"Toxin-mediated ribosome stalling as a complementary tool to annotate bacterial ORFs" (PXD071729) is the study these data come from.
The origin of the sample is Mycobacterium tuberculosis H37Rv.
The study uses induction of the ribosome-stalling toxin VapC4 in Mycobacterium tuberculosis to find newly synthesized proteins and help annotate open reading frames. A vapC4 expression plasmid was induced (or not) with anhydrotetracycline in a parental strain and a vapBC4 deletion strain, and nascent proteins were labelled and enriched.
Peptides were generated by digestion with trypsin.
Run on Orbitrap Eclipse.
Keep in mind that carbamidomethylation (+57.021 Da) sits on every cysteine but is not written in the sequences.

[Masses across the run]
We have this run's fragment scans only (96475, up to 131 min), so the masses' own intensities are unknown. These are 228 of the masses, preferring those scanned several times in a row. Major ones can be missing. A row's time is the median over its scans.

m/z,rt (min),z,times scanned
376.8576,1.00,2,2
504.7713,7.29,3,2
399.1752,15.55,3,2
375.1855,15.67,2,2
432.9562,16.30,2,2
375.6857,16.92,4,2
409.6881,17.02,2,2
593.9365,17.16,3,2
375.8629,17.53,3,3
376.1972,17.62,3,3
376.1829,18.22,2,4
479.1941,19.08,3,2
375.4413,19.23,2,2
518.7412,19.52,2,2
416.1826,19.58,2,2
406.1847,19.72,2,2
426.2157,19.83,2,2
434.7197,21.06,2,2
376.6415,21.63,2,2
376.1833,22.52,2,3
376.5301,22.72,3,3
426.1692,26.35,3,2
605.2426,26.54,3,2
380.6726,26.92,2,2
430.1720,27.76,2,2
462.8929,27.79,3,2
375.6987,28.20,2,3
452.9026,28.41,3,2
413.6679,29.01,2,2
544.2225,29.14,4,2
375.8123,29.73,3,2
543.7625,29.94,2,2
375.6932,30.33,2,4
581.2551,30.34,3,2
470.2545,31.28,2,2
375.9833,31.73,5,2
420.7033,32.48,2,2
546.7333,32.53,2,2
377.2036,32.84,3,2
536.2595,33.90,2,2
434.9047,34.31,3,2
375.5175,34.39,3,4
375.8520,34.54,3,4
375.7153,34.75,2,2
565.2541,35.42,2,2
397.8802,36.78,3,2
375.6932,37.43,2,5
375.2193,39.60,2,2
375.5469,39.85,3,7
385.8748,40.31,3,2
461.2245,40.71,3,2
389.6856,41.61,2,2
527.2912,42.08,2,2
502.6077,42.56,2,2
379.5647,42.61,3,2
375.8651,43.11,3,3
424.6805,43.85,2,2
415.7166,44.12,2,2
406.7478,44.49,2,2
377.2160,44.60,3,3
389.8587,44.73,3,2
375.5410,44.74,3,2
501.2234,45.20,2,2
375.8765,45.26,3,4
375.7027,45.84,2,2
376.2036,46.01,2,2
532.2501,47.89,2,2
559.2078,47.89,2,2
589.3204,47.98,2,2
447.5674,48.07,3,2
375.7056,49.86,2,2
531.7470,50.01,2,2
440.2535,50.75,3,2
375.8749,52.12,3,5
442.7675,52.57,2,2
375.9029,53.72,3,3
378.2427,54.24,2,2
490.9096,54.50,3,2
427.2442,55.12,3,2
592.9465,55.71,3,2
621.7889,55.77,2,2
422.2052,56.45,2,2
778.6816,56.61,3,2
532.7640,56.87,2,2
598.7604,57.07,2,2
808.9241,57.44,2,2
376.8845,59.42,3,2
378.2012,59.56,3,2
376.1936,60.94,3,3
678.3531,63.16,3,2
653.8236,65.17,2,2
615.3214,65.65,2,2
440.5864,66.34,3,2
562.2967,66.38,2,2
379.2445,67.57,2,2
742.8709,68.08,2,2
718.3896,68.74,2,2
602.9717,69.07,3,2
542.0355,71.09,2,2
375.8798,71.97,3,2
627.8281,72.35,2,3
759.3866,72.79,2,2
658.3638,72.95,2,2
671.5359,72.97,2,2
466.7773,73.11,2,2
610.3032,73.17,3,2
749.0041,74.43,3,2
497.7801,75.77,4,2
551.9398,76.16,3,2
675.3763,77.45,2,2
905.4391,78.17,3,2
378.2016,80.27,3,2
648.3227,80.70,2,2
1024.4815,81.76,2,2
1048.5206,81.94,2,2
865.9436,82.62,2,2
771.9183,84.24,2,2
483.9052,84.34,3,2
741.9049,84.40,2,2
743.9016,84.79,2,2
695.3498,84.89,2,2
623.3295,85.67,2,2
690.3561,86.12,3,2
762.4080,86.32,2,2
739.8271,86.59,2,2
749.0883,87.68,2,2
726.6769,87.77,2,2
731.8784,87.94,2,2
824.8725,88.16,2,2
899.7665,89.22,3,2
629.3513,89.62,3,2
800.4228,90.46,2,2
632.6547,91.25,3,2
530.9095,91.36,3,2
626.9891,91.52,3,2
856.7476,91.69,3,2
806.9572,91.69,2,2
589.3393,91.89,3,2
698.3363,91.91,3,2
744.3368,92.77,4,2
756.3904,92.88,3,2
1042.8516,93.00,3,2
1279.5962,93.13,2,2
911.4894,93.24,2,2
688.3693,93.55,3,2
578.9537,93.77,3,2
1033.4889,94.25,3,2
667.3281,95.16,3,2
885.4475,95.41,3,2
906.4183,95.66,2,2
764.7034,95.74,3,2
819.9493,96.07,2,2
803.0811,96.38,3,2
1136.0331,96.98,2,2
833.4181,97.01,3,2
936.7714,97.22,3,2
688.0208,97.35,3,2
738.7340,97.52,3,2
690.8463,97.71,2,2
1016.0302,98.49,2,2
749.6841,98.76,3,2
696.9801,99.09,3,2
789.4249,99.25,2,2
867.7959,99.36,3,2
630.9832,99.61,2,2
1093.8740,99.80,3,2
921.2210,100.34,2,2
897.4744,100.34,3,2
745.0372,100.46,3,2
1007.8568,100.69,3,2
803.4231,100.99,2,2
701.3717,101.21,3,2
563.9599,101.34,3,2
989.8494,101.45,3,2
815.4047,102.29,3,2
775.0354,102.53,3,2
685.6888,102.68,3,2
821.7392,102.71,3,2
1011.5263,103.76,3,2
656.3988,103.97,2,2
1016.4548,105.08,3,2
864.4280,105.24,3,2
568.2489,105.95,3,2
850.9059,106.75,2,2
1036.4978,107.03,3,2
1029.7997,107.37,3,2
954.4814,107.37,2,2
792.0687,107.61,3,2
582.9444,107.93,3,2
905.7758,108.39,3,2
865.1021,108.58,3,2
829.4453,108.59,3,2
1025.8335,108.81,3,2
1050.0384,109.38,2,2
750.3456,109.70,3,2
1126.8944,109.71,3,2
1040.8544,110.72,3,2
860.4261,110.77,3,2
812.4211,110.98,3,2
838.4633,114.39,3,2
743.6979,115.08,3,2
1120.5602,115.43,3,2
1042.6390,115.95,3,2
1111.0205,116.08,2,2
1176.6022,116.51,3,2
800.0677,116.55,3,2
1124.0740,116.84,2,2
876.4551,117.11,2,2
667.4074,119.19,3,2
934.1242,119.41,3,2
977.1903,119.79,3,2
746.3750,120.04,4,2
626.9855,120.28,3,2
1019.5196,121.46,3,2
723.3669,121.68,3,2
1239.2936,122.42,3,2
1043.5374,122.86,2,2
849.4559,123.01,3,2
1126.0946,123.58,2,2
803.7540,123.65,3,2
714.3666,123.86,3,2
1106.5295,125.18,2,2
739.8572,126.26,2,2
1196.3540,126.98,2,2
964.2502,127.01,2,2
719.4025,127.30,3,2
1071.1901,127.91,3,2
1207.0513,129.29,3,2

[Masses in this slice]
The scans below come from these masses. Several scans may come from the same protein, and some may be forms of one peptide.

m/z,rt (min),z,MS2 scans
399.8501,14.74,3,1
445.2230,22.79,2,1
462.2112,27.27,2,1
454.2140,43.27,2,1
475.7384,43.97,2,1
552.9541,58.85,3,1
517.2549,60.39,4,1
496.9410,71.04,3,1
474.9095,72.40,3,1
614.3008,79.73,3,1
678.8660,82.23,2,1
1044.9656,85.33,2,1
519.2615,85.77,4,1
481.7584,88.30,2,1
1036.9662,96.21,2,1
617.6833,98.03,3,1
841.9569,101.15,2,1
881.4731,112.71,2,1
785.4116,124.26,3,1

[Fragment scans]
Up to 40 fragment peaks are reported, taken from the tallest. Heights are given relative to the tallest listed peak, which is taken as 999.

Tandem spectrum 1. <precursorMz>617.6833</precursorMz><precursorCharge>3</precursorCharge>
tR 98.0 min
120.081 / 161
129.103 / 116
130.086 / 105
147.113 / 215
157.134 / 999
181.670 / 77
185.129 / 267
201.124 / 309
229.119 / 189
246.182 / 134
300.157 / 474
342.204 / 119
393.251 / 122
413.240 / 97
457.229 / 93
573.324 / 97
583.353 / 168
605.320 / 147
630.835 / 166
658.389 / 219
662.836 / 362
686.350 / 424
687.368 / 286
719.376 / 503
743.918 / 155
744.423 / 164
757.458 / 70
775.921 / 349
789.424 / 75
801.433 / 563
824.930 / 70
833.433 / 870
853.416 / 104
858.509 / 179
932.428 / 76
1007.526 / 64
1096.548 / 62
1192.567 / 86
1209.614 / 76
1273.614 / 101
Proposed peptide: RVDSVEPPITVGELLAR
ID confidence: probable
Other contenders: none found
Protein: Possible lipid transfer protein or keto acyl-CoA thiolase Ltp4 (ltp4, O53567)
Peaks accounted for:
  583.35 y11^2
  658.39 y6
  686.35 b6
  757.46 y7
  858.51 y8

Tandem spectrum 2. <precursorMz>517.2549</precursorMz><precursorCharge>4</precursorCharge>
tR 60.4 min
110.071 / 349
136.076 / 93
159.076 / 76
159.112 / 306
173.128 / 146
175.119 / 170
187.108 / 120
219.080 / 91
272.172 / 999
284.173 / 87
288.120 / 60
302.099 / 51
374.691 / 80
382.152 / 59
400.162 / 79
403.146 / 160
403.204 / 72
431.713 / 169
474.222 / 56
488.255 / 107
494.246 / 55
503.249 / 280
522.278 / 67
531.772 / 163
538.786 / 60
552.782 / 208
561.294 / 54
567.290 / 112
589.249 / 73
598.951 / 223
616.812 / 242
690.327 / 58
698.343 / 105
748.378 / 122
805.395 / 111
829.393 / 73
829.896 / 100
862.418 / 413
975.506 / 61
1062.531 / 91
Proposed peptide: HDGRPQLSNVQYHFDPR
ID confidence: probable
Other contenders: none found
Protein: F420H(2)-dependent reductase Rv1155 (Rv1155, O06553)
Peaks accounted for:
  110.07 imm(H)
  136.08 imm(Y)
  175.12 y1
  272.17 y2
  400.16 internal HFD
  494.25 b9-H2O^2
  503.25 b9^2
  552.78 b10^2
  598.95 b15^3
  616.81 b11^2
  698.34 b12^2
Probably co-isolated: SVTGEDVDMASLGGPETHHK, charge 4, m/z 517.49; its peaks: b2 187.11, y2 284.17, b5 474.22, y4 522.28, b6 589.25, y6 748.38, y7 805.40, y8 862.42, y9 975.51, y10 1062.53

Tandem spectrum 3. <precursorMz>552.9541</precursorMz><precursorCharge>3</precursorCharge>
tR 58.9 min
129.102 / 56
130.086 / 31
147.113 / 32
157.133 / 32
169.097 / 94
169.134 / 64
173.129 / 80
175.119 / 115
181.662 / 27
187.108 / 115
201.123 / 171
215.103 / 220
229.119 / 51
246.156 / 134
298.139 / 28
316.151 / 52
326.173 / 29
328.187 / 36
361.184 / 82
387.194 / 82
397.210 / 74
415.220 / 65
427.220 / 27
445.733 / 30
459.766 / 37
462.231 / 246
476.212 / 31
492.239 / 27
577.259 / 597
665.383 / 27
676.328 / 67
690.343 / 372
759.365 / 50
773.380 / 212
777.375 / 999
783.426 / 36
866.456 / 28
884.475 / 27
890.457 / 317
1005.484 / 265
Proposed peptide: IDTKPDLTPVTDADR
ID confidence: secure
Other contenders: none found
Protein: Histidinol-phosphatase (hisN, P95189)
Peaks accounted for:
  175.12 y1
  201.12 a2
  229.12 b2
  298.14 internal VTD-H2O
  316.15 internal VTD
  326.17 internal PDL
  361.18 y3
  387.19 y7^2
  427.22 internal PDLT
  476.21 y4
  577.26 y5
  676.33 y6
  773.38 y7
  783.43 b7
  866.46 b8-H2O
  884.48 b8
Probably co-isolated: VDISLDSEAR, charge 2, m/z 552.78; its peaks: b2 215.10, y2 246.16, b3 328.19, b4 415.22, y4 462.23, y6 690.34, y7 777.38, y8 890.46, y9 1005.48

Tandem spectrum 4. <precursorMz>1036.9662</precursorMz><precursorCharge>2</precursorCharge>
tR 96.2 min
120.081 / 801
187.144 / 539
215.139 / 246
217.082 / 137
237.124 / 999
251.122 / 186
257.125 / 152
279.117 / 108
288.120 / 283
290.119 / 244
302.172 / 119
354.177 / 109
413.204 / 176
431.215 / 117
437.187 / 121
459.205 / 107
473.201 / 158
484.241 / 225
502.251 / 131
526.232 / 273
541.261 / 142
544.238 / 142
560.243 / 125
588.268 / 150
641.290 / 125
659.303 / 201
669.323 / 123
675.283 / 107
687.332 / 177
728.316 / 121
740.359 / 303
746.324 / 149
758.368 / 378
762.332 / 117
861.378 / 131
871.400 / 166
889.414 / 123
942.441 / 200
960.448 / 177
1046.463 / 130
Proposed peptide: TISEAGQAMASTEGNVTGMFA
ID confidence: secure
Other contenders: none found
Protein: 6 kDa early secretory antigenic target (esxA, P9WNK7)
Peaks accounted for:
  120.08 imm(F)
  187.14 a2
  215.14 b2
  217.08 internal SE
  237.12 y2
  251.12 internal MF-CO
  257.13 internal AGQ
  279.12 internal MF
  288.12 internal SEA
  290.12 internal MAS
  302.17 b3
  413.20 b4-H2O
  431.22 b4
  437.19 internal TGMF
  484.24 b5-H2O
  502.25 b5
  526.23 y5
  541.26 b6-H2O
  669.32 b7-H2O
  687.33 b7
  740.36 b8-H2O
  758.37 b8
  871.40 b9-H2O
  889.41 b9
  942.44 b10-H2O
  960.45 b10

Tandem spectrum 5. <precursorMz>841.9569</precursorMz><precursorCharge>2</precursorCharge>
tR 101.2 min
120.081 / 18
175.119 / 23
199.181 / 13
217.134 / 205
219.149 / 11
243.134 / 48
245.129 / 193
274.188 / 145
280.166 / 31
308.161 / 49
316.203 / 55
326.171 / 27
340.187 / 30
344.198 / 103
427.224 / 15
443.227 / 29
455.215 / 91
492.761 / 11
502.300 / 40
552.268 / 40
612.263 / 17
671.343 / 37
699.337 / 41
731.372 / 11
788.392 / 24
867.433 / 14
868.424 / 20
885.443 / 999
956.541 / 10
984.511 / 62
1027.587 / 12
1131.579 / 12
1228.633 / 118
Proposed peptide: LLTGEVDTALVYGFGK
ID confidence: uncertain
Other contenders: none found
Protein: Possible lipid transfer protein or keto acyl-CoA thiolase Ltp4 (ltp4, O53567), if the peptide is right
Peaks accounted for:
  120.08 imm(F)
  199.18 a2

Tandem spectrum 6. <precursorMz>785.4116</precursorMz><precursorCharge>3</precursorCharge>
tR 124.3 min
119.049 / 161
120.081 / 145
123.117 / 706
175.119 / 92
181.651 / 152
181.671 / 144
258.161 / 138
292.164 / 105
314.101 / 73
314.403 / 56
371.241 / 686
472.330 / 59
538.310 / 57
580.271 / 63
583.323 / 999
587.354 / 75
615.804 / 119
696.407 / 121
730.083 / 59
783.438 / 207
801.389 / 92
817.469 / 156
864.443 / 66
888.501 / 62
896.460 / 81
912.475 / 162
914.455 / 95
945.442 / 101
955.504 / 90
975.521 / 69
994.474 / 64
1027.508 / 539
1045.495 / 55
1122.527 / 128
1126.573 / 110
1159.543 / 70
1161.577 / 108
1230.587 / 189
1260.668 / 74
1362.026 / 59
Proposed peptide: ASPTSPPEQVVVDASAMVDLLAR selected as M+1
ID confidence: probable
Other contenders: none found
Protein: Ribonuclease VapC3 (vapC3, P9WFB7)
Peaks accounted for:
  175.12 y1
  472.33 y4
  587.35 y5
  817.47 y7
  888.50 y8
  955.50 y18^2
  975.52 y9
  994.47 b10
  1161.58 y11
  1260.67 y12

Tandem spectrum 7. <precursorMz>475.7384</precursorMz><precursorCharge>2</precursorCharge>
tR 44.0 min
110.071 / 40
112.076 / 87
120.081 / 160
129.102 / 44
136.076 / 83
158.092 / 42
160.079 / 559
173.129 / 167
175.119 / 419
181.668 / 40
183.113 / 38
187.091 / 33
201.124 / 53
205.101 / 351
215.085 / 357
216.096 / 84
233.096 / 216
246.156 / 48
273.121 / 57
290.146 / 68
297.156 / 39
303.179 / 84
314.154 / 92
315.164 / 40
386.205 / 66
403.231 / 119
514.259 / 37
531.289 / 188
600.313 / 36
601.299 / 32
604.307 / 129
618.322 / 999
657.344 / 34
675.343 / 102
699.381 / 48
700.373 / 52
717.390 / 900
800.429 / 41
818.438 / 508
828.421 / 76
Proposed peptide: GAFASVDGAR
ID confidence: secure
Other contenders: none found
Protein: Histidinol-phosphatase (hisN, P95189)
Peaks accounted for:
  120.08 imm(F)
  158.09 y1-NH3
  175.12 y1
  246.16 y2
  303.18 y3
  604.31 y6
  675.34 y7

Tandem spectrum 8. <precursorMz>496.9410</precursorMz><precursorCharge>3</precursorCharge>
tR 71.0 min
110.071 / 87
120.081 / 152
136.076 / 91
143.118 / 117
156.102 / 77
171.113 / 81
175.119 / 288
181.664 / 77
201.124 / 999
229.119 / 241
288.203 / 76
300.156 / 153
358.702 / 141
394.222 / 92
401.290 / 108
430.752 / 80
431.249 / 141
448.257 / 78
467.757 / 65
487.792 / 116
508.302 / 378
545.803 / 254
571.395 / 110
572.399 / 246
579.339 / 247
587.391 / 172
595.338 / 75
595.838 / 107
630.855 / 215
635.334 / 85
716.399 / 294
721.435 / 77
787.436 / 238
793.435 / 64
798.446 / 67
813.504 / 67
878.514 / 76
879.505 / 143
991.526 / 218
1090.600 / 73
Proposed peptide: DIAVVGFAHAPHVR
ID confidence: secure
Other contenders: none found
Protein: Possible lipid transfer protein or keto acyl-CoA thiolase Ltp4 (ltp4, O53567)
Peaks accounted for:
  110.07 imm(H)
  120.08 imm(F)
  143.12 internal AV-CO
  171.11 internal AV
  175.12 y1
  201.12 a2
  229.12 b2
  300.16 b3
  358.70 y6^2
  394.22 y7^2
  467.76 y8^2
  508.30 y4
  545.80 y10^2
  579.34 y5
  595.34 y11^2
  595.84 y11^2 iso1
  630.86 y12^2
  716.40 y6
  787.44 y7
  991.53 y9
  1090.60 y10

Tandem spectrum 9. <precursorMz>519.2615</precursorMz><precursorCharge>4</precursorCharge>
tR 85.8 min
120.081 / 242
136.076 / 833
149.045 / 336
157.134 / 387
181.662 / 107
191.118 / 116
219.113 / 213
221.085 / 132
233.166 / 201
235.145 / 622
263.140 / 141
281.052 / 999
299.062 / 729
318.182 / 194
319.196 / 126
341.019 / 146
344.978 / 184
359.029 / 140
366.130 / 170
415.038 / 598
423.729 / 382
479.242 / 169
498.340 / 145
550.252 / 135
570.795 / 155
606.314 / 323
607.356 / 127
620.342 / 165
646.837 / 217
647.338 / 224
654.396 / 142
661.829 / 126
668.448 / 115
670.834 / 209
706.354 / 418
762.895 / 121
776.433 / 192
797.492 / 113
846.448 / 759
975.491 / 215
Proposed peptide: AISDYLAEAADYHHVVATK
ID confidence: probable
Other contenders: none found
Protein: Nicotinamidase/pyrazinamidase (pncA, I6XD65)
Peaks accounted for:
  136.08 imm(Y)
  157.13 a2
  319.20 y3
  366.13 internal SDY
  550.25 b5
  570.80 y10^2
  606.31 y11^2
  654.40 y6
  661.83 y12-H2O^2
  670.83 y12^2
  706.35 y13^2
  762.90 y14^2

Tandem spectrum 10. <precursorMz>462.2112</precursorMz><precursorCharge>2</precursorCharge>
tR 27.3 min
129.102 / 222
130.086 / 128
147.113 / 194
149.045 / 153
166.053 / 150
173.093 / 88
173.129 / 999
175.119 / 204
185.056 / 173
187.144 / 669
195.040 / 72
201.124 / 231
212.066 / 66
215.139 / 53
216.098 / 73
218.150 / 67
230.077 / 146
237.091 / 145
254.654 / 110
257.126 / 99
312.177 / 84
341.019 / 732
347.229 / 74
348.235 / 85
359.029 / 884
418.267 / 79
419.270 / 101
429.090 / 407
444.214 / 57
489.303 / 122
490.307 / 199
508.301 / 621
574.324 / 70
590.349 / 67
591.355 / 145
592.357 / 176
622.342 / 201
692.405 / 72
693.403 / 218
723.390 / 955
Proposed peptide: TISEAGQAM(ox)
ID confidence: probable
Other contenders: none found
Protein: 6 kDa early secretory antigenic target (esxA, P9WNK7)
Peaks accounted for:
  166.05 y1
  173.09 y2-CH4SO
  187.14 a2
  215.14 b2
  237.09 y2
Probably co-isolated: DNTTAASLK, charge 2, m/z 460.74; its peaks: y1 147.11, b2 230.08, y3 347.23, y4 418.27, y5 489.30, y6 590.35

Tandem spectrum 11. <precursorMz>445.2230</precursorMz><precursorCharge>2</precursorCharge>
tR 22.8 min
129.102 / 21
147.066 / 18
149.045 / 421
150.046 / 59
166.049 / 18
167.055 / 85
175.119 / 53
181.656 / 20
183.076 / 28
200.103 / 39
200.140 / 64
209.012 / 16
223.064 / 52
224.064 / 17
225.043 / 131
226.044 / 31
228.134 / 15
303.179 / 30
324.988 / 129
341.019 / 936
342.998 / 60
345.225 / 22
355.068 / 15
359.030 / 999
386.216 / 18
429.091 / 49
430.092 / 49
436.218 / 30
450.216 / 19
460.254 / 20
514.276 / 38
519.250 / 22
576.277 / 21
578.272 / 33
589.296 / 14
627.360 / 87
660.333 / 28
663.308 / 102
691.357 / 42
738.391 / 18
Proposed peptide: QTAEDAVR
ID confidence: probable
Other contenders: none found
Protein: Nicotinamidase/pyrazinamidase (pncA, I6XD65)
Peaks accounted for:
  175.12 y1
  345.23 y3
  436.22 p-H2O^2
  460.25 y4
  589.30 y5
  660.33 y6

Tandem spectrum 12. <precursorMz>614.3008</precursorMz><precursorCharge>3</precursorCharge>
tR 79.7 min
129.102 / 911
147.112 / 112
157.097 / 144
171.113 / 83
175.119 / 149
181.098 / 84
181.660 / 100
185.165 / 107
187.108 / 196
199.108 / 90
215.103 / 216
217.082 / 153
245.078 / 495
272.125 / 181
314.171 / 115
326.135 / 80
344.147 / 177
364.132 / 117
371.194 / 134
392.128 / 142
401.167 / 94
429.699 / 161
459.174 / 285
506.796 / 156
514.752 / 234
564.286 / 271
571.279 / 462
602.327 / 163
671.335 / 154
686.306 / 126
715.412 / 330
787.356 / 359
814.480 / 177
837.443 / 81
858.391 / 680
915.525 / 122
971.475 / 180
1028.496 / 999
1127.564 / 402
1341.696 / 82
Proposed peptide: GVDEVDVVGIATDHCVR
ID confidence: secure
Other contenders: none found
Protein: Nicotinamidase/pyrazinamidase (pncA, I6XD65)
Peaks accounted for:
  129.10 a2
  157.10 b2
  171.11 internal GI
  175.12 y1
  187.11 internal VD-CO
  215.10 internal VD
  217.08 internal TD
  245.08 internal DE
  272.13 b3
  314.17 internal VDV
  326.14 internal VDE-H2O
  344.15 internal VDE
  371.19 internal DVVG
  401.17 b4
  429.70 y7^2
  459.17 internal DEVD
  514.75 y9^2
  564.29 y10^2
  571.28 y4
  671.34 y12^2
  686.31 y5
  787.36 y6
  858.39 y7
  971.48 y8
  1028.50 y9
  1127.56 y10

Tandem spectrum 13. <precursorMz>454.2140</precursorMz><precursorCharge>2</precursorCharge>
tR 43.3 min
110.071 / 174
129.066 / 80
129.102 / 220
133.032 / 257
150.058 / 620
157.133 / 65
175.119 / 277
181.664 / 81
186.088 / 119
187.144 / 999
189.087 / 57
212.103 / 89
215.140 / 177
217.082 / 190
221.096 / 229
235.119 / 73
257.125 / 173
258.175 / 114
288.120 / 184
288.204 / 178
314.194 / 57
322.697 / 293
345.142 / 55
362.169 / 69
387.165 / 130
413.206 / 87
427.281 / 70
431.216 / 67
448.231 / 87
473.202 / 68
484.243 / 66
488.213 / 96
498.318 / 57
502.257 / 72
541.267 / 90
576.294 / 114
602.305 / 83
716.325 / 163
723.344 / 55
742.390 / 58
Compared with scan 10, this peptide measures about 15.99 Da lighter. Recurring here: that scan's b2. Shifted by that mass: scan 10's y1 to 150.06, y2 to 221.10.
Proposed peptide: TISEAGQAM
ID confidence: secure
Other contenders: none found
Protein: 6 kDa early secretory antigenic target (esxA, P9WNK7)
Peaks accounted for:
  150.06 y1
  187.14 a2
  215.14 b2
  221.10 y2
  257.13 internal AGQ
  288.12 internal SEA
  345.14 internal SEAG
  413.21 b4-H2O
  431.22 b4
  484.24 b5-H2O
  502.26 b5
  541.27 b6-H2O

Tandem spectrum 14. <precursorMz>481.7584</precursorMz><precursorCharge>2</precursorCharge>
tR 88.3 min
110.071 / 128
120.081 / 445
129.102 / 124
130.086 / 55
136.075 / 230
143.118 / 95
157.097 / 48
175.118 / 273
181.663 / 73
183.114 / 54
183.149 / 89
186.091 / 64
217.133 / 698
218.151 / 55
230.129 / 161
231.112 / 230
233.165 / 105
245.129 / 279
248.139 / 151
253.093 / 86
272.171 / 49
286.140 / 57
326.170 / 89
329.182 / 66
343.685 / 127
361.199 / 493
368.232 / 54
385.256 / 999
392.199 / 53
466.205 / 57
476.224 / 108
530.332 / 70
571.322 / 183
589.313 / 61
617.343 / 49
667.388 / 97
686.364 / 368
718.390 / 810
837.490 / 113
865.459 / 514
Proposed peptide: PFFADPLR
ID confidence: secure
Other contenders: none found
Protein: Possible lipid transfer protein or keto acyl-CoA thiolase Ltp4 (ltp4, O53567)
Peaks accounted for:
  120.08 imm(F)
  175.12 y1
  217.13 a2
  245.13 b2
  326.17 internal DPL
  368.23 y3-NH3
  385.26 y3
  392.20 b3
  571.32 y5
  718.39 y6
  865.46 y7

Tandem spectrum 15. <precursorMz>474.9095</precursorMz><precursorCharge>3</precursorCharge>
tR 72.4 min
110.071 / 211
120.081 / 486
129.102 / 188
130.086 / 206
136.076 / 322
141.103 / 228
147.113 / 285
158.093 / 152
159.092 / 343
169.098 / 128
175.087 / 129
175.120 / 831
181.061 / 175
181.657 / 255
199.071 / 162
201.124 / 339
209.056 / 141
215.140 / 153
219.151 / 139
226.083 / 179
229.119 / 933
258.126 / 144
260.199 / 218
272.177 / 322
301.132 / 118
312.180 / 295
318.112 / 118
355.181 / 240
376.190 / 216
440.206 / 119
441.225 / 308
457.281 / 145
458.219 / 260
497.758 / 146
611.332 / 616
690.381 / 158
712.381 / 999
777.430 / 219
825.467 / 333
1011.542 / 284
Proposed peptide: ENPAWITGIEHR
ID confidence: secure
Other contenders: none found
Protein: Possible lipid transfer protein or keto acyl-CoA thiolase Ltp4 (ltp4, O53567)
Peaks accounted for:
  110.07 imm(H)
  141.10 internal PA-CO
  158.09 y1-NH3
  159.09 imm(W)
  169.10 internal PA
  175.12 y1
  215.14 internal IT
  226.08 b2-H2O
  258.13 internal AW
  312.18 y2
  355.18 internal PAW
  441.23 y3
  497.76 y8-NH3^2
  611.33 y5
  712.38 y6
  825.47 y7
  1011.54 y8

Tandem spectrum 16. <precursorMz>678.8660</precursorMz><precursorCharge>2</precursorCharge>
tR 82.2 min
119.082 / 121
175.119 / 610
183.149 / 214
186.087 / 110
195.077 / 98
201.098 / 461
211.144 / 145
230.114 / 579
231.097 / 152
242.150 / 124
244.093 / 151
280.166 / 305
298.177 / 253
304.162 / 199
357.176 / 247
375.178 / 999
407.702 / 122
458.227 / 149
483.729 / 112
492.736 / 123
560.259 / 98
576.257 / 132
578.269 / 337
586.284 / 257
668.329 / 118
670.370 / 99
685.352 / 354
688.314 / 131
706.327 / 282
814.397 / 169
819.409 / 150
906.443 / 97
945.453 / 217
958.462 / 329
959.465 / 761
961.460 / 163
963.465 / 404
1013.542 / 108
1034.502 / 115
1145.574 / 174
Proposed peptide: TELNNALQNLAR
ID confidence: uncertain
Other contenders: QLREIGGEEAVR (outside chance)
Another sequence also explains some of the peaks.
Protein: 6 kDa early secretory antigenic target (esxA, P9WNK7), if the peptide is right
Peaks accounted for (best match):
  175.12 y1
  231.10 b2
  458.23 b4
  1013.54 y9

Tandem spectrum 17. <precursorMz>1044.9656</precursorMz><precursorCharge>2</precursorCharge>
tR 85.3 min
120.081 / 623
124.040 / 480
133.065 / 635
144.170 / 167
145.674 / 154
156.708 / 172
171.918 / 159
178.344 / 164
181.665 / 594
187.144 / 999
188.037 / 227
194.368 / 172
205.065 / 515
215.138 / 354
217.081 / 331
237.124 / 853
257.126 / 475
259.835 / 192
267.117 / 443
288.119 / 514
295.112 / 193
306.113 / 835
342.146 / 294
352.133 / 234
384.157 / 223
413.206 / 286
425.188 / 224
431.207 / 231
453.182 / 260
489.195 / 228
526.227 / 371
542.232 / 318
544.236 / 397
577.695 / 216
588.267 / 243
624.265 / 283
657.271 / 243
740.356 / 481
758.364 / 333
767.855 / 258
Relative to scan 4, this peptide measures about 16.00 Da heavier. The peaks in common include that scan's b2, b4, b8, y2 and y5.
Proposed peptide: TISEAGQAM(ox)ASTEGNVTGMFA
ID confidence: favoured
Other contenders: TISEAGQAMASTEGNVTGM(ox)FA (outside chance)
Same sequence; the site is what is uncertain.
Protein: 6 kDa early secretory antigenic target (esxA, P9WNK7)
Peaks accounted for (best match):
  120.08 imm(F)
  187.14 a2
  215.14 b2
  237.12 y2
  257.13 internal AGQ
  288.12 internal SEA
  306.11 internal M(ox)AS
  413.21 b4-H2O
  425.19 y4
  431.21 b4
  526.23 y5
  740.36 b8-H2O
  758.36 b8

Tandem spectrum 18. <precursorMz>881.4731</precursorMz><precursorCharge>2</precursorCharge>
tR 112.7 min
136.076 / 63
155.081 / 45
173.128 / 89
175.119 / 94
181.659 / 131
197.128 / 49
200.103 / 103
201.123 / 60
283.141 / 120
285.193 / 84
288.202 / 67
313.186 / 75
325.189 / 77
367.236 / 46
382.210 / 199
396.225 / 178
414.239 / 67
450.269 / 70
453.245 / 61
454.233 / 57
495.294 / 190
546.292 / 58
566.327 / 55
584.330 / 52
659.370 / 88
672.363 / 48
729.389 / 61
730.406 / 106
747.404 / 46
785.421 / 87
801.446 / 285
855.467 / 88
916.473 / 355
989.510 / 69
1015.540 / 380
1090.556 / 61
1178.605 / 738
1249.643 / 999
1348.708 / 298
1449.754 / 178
Proposed peptide: AGALTVAYVDAALEELR
ID confidence: secure
Other contenders: none found
Protein: Ribonuclease VapC3 (vapC3, P9WFB7)
Peaks accounted for:
  136.08 imm(Y)
  173.13 internal TV-CO
  175.12 y1
  200.10 b3
  201.12 internal TV
  285.19 a4
  288.20 y2
  313.19 b4
  396.23 b5-H2O
  414.24 b5
  495.29 b6-H2O
  546.29 y4
  566.33 b7-H2O
  659.37 y5
  729.39 b8-H2O
  730.41 y6
  747.40 b8
  801.45 y7
  916.47 y8
  1015.54 y9
  1178.61 y10
  1249.64 y11
  1348.71 y12
  1449.75 y13

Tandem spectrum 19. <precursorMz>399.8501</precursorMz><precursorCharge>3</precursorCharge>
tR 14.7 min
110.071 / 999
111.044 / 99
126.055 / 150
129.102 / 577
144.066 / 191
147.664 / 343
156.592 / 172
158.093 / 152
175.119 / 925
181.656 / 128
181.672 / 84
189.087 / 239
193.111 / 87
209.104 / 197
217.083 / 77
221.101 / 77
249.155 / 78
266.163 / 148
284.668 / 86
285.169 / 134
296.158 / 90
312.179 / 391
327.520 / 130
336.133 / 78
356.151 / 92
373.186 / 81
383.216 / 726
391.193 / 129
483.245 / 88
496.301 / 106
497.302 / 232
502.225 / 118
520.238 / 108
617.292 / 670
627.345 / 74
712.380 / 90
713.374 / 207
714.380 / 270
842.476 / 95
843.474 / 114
Proposed peptide: unknown

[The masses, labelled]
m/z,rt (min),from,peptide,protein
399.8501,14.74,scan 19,unknown,-
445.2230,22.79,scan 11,QTAEDAVR,pncA
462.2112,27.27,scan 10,TISEAGQAM(ox),esxA
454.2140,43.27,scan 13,TISEAGQAM,esxA
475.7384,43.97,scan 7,GAFASVDGAR,hisN
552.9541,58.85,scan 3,IDTKPDLTPVTDADR,hisN
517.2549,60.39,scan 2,HDGRPQLSNVQYHFDPR,Rv1155
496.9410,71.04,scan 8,DIAVVGFAHAPHVR,ltp4
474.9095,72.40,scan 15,ENPAWITGIEHR,ltp4
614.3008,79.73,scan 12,GVDEVDVVGIATDHCVR,pncA
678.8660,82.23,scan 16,TELNNALQNLAR (only a guess),"esxA, if the peptide is right"
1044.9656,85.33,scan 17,TISEAGQAM(ox)ASTEGNVTGMFA (site uncertain),esxA
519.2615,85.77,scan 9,AISDYLAEAADYHHVVATK,pncA
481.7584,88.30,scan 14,PFFADPLR,ltp4
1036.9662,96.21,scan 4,TISEAGQAMASTEGNVTGMFA,esxA
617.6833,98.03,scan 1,RVDSVEPPITVGELLAR,ltp4
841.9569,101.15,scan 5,LLTGEVDTALVYGFGK (uncertain),"ltp4, if the peptide is right"
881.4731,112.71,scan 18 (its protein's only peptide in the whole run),AGALTVAYVDAALEELR,vapC3 (rests on one peptide)
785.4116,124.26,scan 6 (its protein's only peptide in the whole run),ASPTSPPEQVVVDASAMVDLLAR selected as M+1,vapC3 (rests on one peptide)

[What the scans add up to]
- Scans 1, 8, 14 and 15: 4 peptides of Possible lipid transfer protein or keto acyl-CoA thiolase Ltp4 (ltp4, O53567). These scans cover residues 5-18, 175-199 and 226-237 of its 354 residues. Scan 5 may belong here too.
- Scans 3 and 7: 2 peptides of Histidinol-phosphatase (hisN, P95189). These scans cover residues 31-45 and 131-140 of its 260 residues.
- Scans 4, 10, 13 and 17: 2 peptides of 6 kDa early secretory antigenic target (esxA, P9WNK7). These scans cover residues 75-95 of its 95 residues. Scan 16 may belong here too.
- Scans 6 and 18: 2 peptides of Ribonuclease VapC3 (vapC3, P9WFB7). These scans cover residues 3-25 and 62-78 of its 137 residues.
- Scans 9, 11 and 12: 3 peptides of Nicotinamidase/pyrazinamidase (pncA, I6XD65). These scans cover residues 30-48 and 124-148 of its 186 residues.